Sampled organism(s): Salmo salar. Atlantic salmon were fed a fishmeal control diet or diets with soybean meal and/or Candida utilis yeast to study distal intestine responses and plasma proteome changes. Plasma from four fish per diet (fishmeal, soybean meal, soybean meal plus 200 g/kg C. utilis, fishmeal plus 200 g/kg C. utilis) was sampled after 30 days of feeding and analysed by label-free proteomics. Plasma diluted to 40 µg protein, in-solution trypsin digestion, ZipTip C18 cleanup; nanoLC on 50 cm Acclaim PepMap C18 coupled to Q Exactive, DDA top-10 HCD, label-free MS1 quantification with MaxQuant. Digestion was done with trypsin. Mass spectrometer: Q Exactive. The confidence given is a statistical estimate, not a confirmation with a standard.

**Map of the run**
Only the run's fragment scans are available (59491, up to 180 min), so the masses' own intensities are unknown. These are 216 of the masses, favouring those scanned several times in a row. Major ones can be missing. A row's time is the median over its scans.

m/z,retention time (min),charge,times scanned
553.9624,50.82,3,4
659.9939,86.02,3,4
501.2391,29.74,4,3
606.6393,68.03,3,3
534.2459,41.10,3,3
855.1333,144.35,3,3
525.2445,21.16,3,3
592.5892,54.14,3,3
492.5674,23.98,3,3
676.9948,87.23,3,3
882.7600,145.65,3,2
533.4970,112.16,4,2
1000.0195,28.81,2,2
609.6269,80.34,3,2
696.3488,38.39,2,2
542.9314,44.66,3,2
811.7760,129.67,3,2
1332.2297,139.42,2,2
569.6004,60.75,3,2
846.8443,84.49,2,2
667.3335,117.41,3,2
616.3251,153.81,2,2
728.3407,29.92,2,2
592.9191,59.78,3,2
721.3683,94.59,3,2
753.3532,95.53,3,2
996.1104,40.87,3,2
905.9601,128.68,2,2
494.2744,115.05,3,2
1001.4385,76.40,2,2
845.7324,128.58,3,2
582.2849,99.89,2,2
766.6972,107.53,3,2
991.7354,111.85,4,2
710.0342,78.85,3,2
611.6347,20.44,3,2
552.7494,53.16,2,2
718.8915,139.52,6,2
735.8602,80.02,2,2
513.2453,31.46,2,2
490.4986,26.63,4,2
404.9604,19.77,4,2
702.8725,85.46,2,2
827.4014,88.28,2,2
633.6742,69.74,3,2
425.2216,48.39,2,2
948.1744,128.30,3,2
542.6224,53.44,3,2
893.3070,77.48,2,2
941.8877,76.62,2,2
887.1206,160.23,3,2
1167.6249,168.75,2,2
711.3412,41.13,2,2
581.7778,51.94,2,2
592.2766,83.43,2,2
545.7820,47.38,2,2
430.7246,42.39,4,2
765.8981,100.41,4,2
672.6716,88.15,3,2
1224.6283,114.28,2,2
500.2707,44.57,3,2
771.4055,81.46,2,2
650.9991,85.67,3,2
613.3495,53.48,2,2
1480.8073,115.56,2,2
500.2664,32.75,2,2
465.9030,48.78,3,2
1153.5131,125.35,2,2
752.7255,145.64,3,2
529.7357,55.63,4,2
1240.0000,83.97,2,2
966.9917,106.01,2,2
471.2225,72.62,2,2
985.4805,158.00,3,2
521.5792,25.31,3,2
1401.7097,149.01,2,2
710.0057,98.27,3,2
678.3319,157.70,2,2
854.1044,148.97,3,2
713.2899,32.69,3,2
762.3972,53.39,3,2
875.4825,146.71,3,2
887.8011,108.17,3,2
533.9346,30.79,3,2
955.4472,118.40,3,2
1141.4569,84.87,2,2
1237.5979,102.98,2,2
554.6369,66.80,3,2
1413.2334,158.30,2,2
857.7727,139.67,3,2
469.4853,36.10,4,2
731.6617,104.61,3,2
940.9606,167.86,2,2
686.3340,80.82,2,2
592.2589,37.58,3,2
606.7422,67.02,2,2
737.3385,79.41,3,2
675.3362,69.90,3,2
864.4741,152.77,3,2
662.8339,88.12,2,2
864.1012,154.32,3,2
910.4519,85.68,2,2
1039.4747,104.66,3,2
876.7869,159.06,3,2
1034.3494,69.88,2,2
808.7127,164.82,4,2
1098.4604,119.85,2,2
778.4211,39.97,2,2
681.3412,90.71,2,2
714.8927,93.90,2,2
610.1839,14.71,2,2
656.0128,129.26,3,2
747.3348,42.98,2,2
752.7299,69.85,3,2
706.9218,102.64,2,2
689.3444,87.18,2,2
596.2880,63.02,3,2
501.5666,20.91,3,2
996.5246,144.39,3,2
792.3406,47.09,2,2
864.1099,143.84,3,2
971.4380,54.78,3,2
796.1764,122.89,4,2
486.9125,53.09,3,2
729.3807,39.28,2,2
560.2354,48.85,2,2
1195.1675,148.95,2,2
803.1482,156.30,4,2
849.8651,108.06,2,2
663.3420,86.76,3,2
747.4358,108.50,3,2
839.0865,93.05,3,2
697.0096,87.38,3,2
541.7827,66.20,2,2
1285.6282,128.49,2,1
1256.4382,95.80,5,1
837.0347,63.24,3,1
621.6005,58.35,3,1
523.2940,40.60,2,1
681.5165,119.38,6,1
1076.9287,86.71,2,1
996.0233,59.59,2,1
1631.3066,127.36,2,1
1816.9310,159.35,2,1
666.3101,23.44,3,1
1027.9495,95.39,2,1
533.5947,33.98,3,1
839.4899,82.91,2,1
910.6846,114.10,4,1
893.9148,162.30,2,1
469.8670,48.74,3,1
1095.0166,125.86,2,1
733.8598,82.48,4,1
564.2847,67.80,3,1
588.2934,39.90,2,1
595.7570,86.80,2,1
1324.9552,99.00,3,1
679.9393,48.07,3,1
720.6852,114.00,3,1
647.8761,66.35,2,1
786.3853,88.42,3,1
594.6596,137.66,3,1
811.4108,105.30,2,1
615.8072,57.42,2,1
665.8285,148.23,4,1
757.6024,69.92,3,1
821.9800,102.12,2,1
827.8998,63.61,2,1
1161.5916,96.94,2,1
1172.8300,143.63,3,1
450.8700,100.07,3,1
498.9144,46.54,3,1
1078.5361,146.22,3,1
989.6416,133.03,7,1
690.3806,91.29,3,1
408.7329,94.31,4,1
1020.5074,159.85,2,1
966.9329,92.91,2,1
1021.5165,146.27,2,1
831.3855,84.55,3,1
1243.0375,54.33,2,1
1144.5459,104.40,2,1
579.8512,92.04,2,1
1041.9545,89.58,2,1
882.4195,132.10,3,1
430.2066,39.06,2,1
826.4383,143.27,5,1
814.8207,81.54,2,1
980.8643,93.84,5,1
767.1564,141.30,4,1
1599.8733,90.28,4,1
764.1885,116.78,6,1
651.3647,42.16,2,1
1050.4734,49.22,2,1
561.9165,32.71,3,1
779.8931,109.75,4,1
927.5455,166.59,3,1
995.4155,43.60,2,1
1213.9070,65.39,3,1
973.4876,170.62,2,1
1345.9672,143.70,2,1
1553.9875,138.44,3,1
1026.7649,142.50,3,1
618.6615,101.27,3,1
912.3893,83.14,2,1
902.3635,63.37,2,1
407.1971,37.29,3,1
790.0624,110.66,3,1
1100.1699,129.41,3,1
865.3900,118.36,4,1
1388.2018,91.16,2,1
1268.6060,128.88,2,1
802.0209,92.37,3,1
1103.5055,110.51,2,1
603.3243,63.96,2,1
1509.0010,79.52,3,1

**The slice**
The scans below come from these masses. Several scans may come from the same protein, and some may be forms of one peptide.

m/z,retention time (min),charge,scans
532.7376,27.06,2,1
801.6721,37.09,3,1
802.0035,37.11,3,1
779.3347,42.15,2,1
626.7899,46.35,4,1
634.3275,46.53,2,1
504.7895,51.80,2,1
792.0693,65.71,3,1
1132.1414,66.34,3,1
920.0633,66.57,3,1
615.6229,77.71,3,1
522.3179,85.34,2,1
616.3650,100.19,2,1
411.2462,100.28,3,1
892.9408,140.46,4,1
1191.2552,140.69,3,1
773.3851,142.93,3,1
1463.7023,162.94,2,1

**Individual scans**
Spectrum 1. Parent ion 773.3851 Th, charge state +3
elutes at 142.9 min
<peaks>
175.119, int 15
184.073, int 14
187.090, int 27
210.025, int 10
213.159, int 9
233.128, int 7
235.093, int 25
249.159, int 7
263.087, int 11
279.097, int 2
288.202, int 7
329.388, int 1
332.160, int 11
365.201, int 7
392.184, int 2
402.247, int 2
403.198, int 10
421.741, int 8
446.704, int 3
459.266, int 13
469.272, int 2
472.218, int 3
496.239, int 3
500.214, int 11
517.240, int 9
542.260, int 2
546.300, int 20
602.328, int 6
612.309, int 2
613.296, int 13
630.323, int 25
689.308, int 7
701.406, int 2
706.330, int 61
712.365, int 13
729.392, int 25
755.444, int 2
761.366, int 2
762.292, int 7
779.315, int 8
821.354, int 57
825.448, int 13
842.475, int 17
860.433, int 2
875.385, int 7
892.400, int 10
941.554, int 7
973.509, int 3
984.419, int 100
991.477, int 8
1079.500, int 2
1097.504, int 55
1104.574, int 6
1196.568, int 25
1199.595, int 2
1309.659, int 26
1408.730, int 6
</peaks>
Best candidate: MMP[+15.9949]YAANLVLVLYDC[+57.0215]SGNLR as its M+2 isotope
Confidence: low, 40%
Could also be: MM[+15.9949]PYAANLVLVLYDC[+57.0215]SGNLR as its M+2 isotope (very low, 35%); M[+15.9949]MPYAANLVLVLYDC[+57.0215]SGNLR as its M+2 isotope (very low, 15%)
The fragments leave the site open.
Labelled peaks (best match): 175.12 y1, 288.20 y2, 402.25 y3, 459.27 y4, 546.30 y5, 706.33 y6, 821.35 y7, 984.42 y8, 1097.50 y9, 1196.57 y10, 1309.66 y11, 1408.73 y12, 263.09 b2, 689.31 y6-NH3, 1079.50 y9-H2O, 235.09 a2, 213.16 LV internal, 279.10 YD internal, 392.18 LYD internal

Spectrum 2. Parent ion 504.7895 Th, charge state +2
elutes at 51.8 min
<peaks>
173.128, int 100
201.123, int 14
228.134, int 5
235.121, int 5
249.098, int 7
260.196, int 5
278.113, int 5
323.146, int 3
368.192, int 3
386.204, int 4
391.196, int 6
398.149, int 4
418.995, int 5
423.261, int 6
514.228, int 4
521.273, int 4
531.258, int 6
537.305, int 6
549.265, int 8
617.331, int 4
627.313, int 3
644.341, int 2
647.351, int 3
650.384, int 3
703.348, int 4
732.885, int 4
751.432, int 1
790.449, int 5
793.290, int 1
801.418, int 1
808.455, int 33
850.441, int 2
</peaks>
Best candidate: TVGTLNYIK
Confidence: high, 99%
Labelled peaks: 260.20 y2, 423.26 y3, 537.31 y4, 650.38 y5, 751.43 y6, 808.46 y7, 201.12 b2, 790.45 y7-H2O, 173.13 a2, 228.13 LN internal, 278.11 NY internal, 386.20 GTLN internal, 391.20 LNY internal

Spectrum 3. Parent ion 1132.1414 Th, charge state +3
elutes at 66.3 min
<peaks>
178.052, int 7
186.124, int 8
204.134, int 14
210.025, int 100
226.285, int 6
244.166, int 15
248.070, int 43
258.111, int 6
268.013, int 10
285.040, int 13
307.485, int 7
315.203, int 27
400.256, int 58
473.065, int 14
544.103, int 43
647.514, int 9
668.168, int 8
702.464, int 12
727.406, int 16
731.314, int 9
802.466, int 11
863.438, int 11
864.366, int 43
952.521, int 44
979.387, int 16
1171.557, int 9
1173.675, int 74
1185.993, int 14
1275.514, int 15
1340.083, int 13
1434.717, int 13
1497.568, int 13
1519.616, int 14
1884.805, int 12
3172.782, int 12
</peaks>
Best candidate: SC[+57.0215]STTC[+57.0215]QSLNIQEVC[+57.0215]KEEC[+57.0215]VDGC[+57.0215]SC[+57.0215]PVGK as its M+2 isotope
Confidence: low, 55%
Could also be: something unlisted (low, 45%)
Labelled peaks: 204.13 y2, 400.26 y4, 864.37 y8, 979.39 y9, 248.07 b2, 186.12 y2-H2O, 1340.08 y23-NH3^2

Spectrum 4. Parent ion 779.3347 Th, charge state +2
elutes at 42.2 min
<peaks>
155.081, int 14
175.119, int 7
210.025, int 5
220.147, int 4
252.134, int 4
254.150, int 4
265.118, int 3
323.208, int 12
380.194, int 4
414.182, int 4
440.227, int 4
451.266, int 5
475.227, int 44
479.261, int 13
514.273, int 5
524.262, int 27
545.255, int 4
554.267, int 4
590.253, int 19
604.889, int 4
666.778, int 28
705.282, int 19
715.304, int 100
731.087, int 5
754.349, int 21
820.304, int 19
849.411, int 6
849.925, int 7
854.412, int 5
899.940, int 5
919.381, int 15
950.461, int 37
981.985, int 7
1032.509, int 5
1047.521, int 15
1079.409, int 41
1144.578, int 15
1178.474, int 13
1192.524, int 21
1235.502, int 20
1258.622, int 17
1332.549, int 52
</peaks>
Best candidate: AGPPGVC[+57.0215]VDDDGNER
Confidence: high, 99%
Labelled peaks: 175.12 y1, 475.23 y4, 590.25 y5, 705.28 y6, 820.30 y7, 919.38 y8, 1079.41 y9, 1178.47 y10, 1235.50 y11, 1332.55 y12, 666.78 y12^2, 715.30 y13^2, 380.19 b5, 479.26 b6, 451.27 a6, 155.08 GP internal, 252.13 GPP internal, 254.15 PGV internal, 414.18 PGVC[+57.0215] internal

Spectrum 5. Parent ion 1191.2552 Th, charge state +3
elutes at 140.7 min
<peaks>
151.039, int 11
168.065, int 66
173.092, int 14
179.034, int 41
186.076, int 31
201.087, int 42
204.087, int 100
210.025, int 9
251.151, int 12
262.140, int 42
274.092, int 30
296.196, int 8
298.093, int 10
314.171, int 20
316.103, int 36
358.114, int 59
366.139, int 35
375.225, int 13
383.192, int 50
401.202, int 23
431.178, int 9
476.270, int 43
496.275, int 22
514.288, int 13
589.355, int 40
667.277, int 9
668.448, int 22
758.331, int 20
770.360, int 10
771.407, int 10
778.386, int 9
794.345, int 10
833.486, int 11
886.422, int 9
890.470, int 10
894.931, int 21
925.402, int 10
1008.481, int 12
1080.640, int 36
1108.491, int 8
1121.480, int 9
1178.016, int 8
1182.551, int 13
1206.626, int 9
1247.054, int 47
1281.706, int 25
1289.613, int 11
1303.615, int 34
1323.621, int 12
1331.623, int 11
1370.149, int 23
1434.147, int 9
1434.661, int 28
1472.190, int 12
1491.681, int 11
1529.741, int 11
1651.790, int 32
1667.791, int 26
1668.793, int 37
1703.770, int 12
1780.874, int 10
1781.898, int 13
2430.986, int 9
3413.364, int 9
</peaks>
Best candidate: AELSLLGSHGDQDNTLHLN[+0.9840]SMEELMMLLTLDK as its M+2 isotope
Confidence: fairly high, 90%
Labelled peaks: 262.14 y2, 375.23 y3, 476.27 y4, 589.36 y5, 833.49 y7, 1206.63 y10, 1668.79 y14, 1781.90 y15, 1331.62 y23^2, 1472.19 y26^2, 201.09 b2, 314.17 b3, 401.20 b4, 514.29 b5, 1323.62 b13, 1651.79 b16, 894.93 b17^2, 1182.55 b22^2, 1247.05 b23^2, 1303.62 b24^2, 1434.66 b26^2, 383.19 b4-H2O, 496.28 b5-H2O, 890.47 b9-H2O, 886.42 b17-NH3^2, 1703.77 b31-NH3^2, 173.09 a2, 251.15 LH internal

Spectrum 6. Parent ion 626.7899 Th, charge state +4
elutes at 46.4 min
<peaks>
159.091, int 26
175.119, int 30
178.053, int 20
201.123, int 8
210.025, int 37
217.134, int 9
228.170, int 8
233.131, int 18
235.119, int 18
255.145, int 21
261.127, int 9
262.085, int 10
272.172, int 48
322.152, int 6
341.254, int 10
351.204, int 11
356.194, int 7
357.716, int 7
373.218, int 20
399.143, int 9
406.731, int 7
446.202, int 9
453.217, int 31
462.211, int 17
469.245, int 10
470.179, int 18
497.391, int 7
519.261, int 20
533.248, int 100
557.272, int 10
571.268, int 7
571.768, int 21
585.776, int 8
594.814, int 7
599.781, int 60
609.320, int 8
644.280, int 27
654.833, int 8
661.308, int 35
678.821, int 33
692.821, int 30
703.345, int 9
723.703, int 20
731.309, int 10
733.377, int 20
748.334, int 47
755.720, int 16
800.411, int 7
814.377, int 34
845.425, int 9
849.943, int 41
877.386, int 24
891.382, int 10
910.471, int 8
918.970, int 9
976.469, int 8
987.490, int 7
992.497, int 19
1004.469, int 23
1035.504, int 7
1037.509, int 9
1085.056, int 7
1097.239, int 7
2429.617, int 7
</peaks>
Best candidate: TC[+57.0215]HAHGQVLHGWLEESQC[+57.0215]TPR as its M+1 isotope
Confidence: high, 99%
Labelled peaks: 175.12 y1, 272.17 y2, 373.22 y3, 533.25 y4, 661.31 y5, 748.33 y6, 877.39 y7, 262.09 b2, 399.14 b3, 470.18 b4, 891.38 b8, 446.20 b8^2, 1004.47 b9, 571.27 b10^2, 599.78 b11^2, 692.82 b12^2, 462.21 b12^3, 255.15 y2-NH3, 356.19 y3-NH3, 644.28 y5-NH3, 322.15 y5-H2O^2, 731.31 y6-NH3, 976.47 a9, 159.09 imm W, 571.77 b10^2 M+1

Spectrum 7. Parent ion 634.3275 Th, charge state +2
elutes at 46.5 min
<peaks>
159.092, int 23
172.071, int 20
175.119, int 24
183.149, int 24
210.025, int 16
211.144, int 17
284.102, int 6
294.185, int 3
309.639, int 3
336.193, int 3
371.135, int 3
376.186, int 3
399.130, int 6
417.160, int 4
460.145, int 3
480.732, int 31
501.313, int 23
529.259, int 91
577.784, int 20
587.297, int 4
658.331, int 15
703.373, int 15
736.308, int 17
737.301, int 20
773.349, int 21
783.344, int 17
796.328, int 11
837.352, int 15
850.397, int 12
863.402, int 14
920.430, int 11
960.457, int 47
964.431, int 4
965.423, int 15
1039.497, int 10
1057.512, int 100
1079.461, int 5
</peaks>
Best candidate: LPPPC[+57.0215]SDNIVR
Confidence: high, 99%
Labelled peaks: 175.12 y1, 501.31 y4, 703.37 y6, 863.40 y7, 960.46 y8, 480.73 y8^2, 1057.51 y9, 529.26 y9^2, 577.78 y10^2, 211.14 b2, 1039.50 y9-H2O, 183.15 a2

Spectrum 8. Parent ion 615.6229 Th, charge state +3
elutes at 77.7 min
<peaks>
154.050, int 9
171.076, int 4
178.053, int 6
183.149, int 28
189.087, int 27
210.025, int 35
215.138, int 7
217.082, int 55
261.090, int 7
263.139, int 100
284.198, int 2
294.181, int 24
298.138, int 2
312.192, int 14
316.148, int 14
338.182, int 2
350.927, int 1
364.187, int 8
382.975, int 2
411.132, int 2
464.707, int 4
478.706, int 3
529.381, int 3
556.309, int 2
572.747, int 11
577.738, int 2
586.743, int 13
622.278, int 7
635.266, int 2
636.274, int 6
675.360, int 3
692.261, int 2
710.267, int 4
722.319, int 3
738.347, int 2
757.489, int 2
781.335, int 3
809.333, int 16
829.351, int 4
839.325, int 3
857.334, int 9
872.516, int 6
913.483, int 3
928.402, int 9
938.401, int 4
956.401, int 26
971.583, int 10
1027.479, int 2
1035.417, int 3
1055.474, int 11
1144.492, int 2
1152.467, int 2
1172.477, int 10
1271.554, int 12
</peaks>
Best candidate: SEVFSSC[+57.0215]HTHVPITPF
Confidence: fairly high, 90%
Labelled peaks: 263.14 y2, 364.19 y3, 217.08 b2, 316.15 b3, 1035.42 b9, 1172.48 b10, 586.74 b10^2, 1271.55 b11, 636.27 b11^2, 556.31 y5-H2O, 298.14 b3-H2O, 577.74 b10-H2O^2, 189.09 a2, 215.14 IT internal, 294.18 PIT-H2O internal, 312.19 PIT internal, 338.18 THV internal

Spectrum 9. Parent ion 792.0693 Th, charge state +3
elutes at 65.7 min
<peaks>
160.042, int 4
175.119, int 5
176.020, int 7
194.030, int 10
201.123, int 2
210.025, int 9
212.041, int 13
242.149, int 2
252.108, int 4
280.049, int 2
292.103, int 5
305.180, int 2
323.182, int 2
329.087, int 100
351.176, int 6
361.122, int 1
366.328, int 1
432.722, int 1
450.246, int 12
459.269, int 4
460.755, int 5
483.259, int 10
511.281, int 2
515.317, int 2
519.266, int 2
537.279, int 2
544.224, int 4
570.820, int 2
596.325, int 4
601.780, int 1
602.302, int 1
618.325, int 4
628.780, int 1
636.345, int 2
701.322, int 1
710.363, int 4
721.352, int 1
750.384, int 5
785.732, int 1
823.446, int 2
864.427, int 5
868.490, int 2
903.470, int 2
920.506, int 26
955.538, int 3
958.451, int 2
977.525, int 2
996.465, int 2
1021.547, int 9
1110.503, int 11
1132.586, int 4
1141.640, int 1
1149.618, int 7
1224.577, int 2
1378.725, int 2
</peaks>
Best candidate: HGGVVSVNNMDIQTPLNHGNLR as its M+2 isotope
Confidence: high, 99%
Labelled peaks: 175.12 y1, 459.27 y4, 596.33 y5, 710.36 y6, 823.45 y7, 920.51 y8, 460.76 y8^2, 1021.55 y9, 511.28 y9^2, 1149.62 y10, 252.11 b3, 351.18 b4, 450.25 b5, 537.28 b6, 636.35 b7, 750.38 b8, 864.43 b9, 432.72 b9^2, 1110.50 b11, 903.47 y8-NH3, 1132.59 y10-NH3, 519.27 b6-H2O, 618.33 b7-H2O, 323.18 a4, 785.73 precursor-NH3^3

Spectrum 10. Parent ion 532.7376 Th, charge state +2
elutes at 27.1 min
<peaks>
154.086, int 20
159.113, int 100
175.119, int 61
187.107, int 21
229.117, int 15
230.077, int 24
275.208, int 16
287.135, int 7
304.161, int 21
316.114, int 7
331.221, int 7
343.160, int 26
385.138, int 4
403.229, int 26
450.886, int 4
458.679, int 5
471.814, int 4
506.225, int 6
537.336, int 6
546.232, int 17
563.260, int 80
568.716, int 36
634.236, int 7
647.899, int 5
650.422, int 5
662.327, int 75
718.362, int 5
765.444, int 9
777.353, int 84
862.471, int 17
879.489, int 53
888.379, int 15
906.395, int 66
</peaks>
Best candidate: SAEDVC[+57.0215]VER
Confidence: high, 99%
Labelled peaks: 175.12 y1, 304.16 y2, 403.23 y3, 563.26 y4, 662.33 y5, 777.35 y6, 906.40 y7, 287.14 y2-NH3, 546.23 y4-NH3, 888.38 y7-H2O, 385.14 b4-H2O, 229.12 VE internal, 316.11 AED internal
Likely interfering peptide: SVNDLYVKK/2 at m/z 533.30, with 187.11 b2, 275.21 y2, 537.34 y4, 650.42 y5, 765.44 y6, 879.49 y7

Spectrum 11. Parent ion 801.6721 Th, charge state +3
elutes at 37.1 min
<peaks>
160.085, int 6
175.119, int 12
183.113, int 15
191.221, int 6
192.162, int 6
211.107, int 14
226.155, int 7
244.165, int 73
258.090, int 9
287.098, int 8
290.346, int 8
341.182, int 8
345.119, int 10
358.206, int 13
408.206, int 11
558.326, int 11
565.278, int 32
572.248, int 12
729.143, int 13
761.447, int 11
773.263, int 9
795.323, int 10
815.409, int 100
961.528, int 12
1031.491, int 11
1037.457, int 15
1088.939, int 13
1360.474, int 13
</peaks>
Best candidate: INGDC[+57.0215]DSTHQQDTDPC[+57.0215]SLNPK as its M+1 isotope
Confidence: fairly high, 85%
Could also be: something unlisted (very low, 15%)
Labelled peaks: 244.17 y2, 358.21 y3, 558.33 y5, 815.41 y7, 408.21 y7^2, 1031.49 y9, 226.16 y2-H2O, 341.18 y3-NH3, 211.11 b2-NH3, 795.32 precursor-H2O^3, 258.09 PC[+57.0215] internal, 287.10 NGD internal, 572.25 PC[+57.0215]SLN internal

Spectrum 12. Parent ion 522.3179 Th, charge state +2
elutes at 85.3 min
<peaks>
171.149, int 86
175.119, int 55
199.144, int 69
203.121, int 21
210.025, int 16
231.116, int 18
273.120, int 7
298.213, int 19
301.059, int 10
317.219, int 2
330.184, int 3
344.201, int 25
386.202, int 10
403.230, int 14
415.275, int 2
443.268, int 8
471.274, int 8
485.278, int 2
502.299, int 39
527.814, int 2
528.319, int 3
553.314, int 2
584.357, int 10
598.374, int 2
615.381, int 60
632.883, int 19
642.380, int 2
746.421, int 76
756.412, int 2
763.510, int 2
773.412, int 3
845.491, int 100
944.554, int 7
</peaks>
Best candidate: VVVMLVIDR
Confidence: high, 99%
Labelled peaks: 175.12 y1, 403.23 y3, 502.30 y4, 615.38 y5, 746.42 y6, 845.49 y7, 944.55 y8, 199.14 b2, 298.21 b3, 273.12 y2-NH3, 386.20 y3-NH3, 171.15 a2, 203.12 VM-CO internal, 231.12 VM internal, 330.18 VVM internal, 344.20 VML internal, 443.27 VVML internal

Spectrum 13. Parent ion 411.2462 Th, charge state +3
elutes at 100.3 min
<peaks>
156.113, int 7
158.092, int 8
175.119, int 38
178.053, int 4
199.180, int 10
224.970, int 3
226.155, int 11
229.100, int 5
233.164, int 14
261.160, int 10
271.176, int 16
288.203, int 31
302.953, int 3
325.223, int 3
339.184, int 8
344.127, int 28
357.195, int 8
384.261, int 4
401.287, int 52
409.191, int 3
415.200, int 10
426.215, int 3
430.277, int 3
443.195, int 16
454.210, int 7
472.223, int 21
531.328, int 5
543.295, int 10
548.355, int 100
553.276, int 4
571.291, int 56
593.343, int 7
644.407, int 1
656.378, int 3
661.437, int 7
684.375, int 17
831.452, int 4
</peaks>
Best candidate: KPMDVLFLLR
Confidence: high, 99%
Labelled peaks: 175.12 y1, 288.20 y2, 401.29 y3, 548.36 y4, 661.44 y5, 226.16 b2, 357.20 b3, 472.22 b4, 571.29 b5, 684.38 b6, 158.09 y1-NH3, 271.18 y2-NH3, 384.26 y3-NH3, 531.33 y4-NH3, 644.41 y5-NH3, 339.18 b3-H2O, 454.21 b4-H2O, 553.28 b5-H2O, 543.30 a5, 656.38 a6, 229.10 PM internal, 233.16 LF-CO internal, 261.16 LF internal, 344.13 PMD internal, 443.20 PMDV internal

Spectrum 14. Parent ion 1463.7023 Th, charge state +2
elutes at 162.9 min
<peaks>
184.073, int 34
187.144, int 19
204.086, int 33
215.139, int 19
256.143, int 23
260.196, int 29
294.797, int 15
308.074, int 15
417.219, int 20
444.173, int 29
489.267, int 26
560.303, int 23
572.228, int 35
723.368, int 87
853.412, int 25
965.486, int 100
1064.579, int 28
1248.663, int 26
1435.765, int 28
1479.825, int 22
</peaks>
Best candidate: TINSPWC[+57.0215]QLFDEADALVLEYANDLK as its M+1 isotope
Confidence: fairly high, 85%
Could also be: something unlisted (very low, 15%)
Labelled peaks: 260.20 y2, 489.27 y4, 560.30 y5, 723.37 y6, 965.49 y8, 1064.58 y9, 1248.66 y11, 215.14 b2, 187.14 a2, 572.23 PWC[+57.0215]Q internal

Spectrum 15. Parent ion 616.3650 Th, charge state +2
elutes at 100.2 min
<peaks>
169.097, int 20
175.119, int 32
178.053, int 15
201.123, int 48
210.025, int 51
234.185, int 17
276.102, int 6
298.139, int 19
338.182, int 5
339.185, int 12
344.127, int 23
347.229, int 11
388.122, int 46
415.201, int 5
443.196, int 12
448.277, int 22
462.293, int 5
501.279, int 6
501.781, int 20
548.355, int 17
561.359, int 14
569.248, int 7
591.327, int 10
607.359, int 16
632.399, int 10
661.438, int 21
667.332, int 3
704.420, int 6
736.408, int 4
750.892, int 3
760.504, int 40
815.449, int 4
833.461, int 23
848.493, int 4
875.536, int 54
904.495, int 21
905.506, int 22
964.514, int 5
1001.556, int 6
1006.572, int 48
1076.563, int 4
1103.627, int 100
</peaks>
The same neutral mass as scan 13, in a different charge state and at about the same time. Recurring here: that scan's y1, y4 and y5.
Best candidate: KPMDVLFLLR
Confidence: high, 99%
Labelled peaks: 175.12 y1, 548.36 y4, 661.44 y5, 760.50 y6, 875.54 y7, 1006.57 y8, 1103.63 y9, 339.19 b3-H2O, 607.36 precursor-H2O^2, 344.13 PMD internal, 443.20 PMDV internal

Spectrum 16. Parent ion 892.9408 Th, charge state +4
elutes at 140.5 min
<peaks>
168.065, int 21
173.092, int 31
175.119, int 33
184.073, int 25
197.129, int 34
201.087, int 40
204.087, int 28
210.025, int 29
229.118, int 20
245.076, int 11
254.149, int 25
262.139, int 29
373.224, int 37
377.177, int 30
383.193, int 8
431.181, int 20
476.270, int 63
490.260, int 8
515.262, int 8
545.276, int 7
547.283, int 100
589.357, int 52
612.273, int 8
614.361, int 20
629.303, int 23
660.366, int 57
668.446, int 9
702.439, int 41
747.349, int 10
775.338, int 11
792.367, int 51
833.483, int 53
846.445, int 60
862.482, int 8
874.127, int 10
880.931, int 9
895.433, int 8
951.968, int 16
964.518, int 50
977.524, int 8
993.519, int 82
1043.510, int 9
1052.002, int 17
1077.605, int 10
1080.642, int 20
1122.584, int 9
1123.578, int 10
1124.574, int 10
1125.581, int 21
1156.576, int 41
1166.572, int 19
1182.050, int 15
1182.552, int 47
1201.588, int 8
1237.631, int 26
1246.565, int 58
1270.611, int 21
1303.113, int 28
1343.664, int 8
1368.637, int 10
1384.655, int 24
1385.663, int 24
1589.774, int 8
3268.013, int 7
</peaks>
Best candidate: AELSLLGSHGDQDNTLHLNSMEELMMLLTLDK
Confidence: fairly high, 90%
Labelled peaks: 262.14 y2, 476.27 y4, 589.36 y5, 702.44 y6, 833.48 y7, 964.52 y8, 1077.61 y9, 1123.58 y19^2, 1166.57 y31^3, 201.09 b2, 1052.00 b20^2, 1182.05 b22^2, 1246.57 b23^2, 1303.11 b24^2, 1368.64 b25^2, 383.19 b4-H2O, 173.09 a2

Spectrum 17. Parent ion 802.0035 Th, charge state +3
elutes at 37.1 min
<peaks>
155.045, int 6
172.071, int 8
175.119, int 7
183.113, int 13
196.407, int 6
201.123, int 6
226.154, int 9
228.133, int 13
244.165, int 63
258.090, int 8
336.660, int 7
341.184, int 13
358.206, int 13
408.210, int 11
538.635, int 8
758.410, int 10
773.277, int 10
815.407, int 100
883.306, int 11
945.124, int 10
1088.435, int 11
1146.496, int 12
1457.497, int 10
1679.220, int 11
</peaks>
Best candidate: INGDC[+57.0215]DSTHQQDTDPC[+57.0215]SLNPK as its M+2 isotope
Confidence: low, 60%
Could also be: INGDC[+57.0215]DSTHQQ[+0.9840]DTDPC[+57.0215]SLNPK as its M+1 isotope (very low, 15%); INGDC[+57.0215]DSTHQ[+0.9840]QDTDPC[+57.0215]SLNPK as its M+1 isotope (very low, 10%)
The 1 Da shift has two readings: isotope or deamidation.
Labelled peaks (best match): 244.17 y2, 358.21 y3, 815.41 y7, 408.21 y7^2, 1146.50 y10, 228.13 b2, 226.15 y2-H2O, 341.18 y3-NH3, 172.07 NG internal, 183.11 SL-H2O internal, 201.12 SL internal, 258.09 PC[+57.0215] internal

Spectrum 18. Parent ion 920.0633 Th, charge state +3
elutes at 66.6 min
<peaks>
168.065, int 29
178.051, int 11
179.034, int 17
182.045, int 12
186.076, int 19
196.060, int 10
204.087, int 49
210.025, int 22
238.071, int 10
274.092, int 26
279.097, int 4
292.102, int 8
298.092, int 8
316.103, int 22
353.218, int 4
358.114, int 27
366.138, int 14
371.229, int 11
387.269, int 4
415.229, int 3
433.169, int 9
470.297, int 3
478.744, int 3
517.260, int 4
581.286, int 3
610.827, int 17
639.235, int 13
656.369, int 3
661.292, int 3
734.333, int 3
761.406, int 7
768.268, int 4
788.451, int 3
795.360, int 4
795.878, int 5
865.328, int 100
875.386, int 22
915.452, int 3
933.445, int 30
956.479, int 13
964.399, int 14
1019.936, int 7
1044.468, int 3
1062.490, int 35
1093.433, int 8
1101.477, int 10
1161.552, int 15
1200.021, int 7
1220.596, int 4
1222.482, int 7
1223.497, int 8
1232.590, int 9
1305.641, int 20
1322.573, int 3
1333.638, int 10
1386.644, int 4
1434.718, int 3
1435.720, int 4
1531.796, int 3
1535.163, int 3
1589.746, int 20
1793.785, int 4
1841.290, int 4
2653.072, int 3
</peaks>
Best candidate: RISC[+57.0215]PTC[+57.0215]PEGYTLEEVPESC[+57.0215]C[+57.0215]GR as its M+1 isotope
Confidence: fairly high, 90%
Labelled peaks: 639.24 y5, 768.27 y6, 865.33 y7, 433.17 y7^2, 964.40 y8, 1093.43 y9, 1222.48 y10, 517.26 b4, 875.39 b7, 1101.48 b9, 661.29 b11^2, 1793.79 b15

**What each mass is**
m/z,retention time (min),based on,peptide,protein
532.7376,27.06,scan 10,SAEDVC[+57.0215]VER,vwf
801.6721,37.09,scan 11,INGDC[+57.0215]DSTHQQDTDPC[+57.0215]SLNPK as its M+1 isotope,vwf
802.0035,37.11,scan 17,INGDC[+57.0215]DSTHQQDTDPC[+57.0215]SLNPK as its M+2 isotope (uncertain),vwf
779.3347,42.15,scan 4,AGPPGVC[+57.0215]VDDDGNER,vwf
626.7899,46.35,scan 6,TC[+57.0215]HAHGQVLHGWLEESQC[+57.0215]TPR as its M+1 isotope,vwf
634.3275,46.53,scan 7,LPPPC[+57.0215]SDNIVR,vwf
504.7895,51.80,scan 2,TVGTLNYIK,vwf
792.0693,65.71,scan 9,HGGVVSVNNMDIQTPLNHGNLR as its M+2 isotope,vwf
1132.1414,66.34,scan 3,SC[+57.0215]STTC[+57.0215]QSLNIQEVC[+57.0215]KEEC[+57.0215]VDGC[+57.0215]SC[+57.0215]PVGK as its M+2 isotope (uncertain),"vwf, if the peptide is right"
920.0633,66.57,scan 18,RISC[+57.0215]PTC[+57.0215]PEGYTLEEVPESC[+57.0215]C[+57.0215]GR as its M+1 isotope,vwf
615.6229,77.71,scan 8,SEVFSSC[+57.0215]HTHVPITPF,vwf
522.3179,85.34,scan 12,VVVMLVIDR,vwf
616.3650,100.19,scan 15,KPMDVLFLLR,vwf
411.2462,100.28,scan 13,KPMDVLFLLR,vwf
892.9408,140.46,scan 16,AELSLLGSHGDQDNTLHLNSMEELMMLLTLDK,vwf
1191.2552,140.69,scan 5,AELSLLGSHGDQDNTLHLN[+0.9840]SMEELMMLLTLDK as its M+2 isotope,vwf
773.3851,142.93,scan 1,MMP[+15.9949]YAANLVLVLYDC[+57.0215]SGNLR as its M+2 isotope (site uncertain),Multiple inositol polyphosphate phosphatase 1 (A0A1S3N500)
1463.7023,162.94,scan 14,TINSPWC[+57.0215]QLFDEADALVLEYANDLK as its M+1 isotope,Multiple inositol polyphosphate phosphatase 1 (A0A1S3N500)

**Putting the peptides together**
- Scans 1 and 14: 2 peptides of Multiple inositol polyphosphate phosphatase 1 (LOC106577007, A0A1S3N500). These scans cover residues 277-301 and 389-408 of its 461 residues.
- Scans 2, 4, 5, 6, 7, 8, 9, 10, 11, 12, 13, 15, 16, 17 and 18: 12 peptides of von Willebrand factor (vwf, A0ABM3CDC4). These scans cover residues 273-293, 459-480, 554-574, 1036-1046, 1736-1745, 1853-1861, 1892-1923, 1932-1946, 2208-2223, 2601-2609, 2700-2722 and 2806-2814 of its 2891 residues. Scan 3 may belong here too.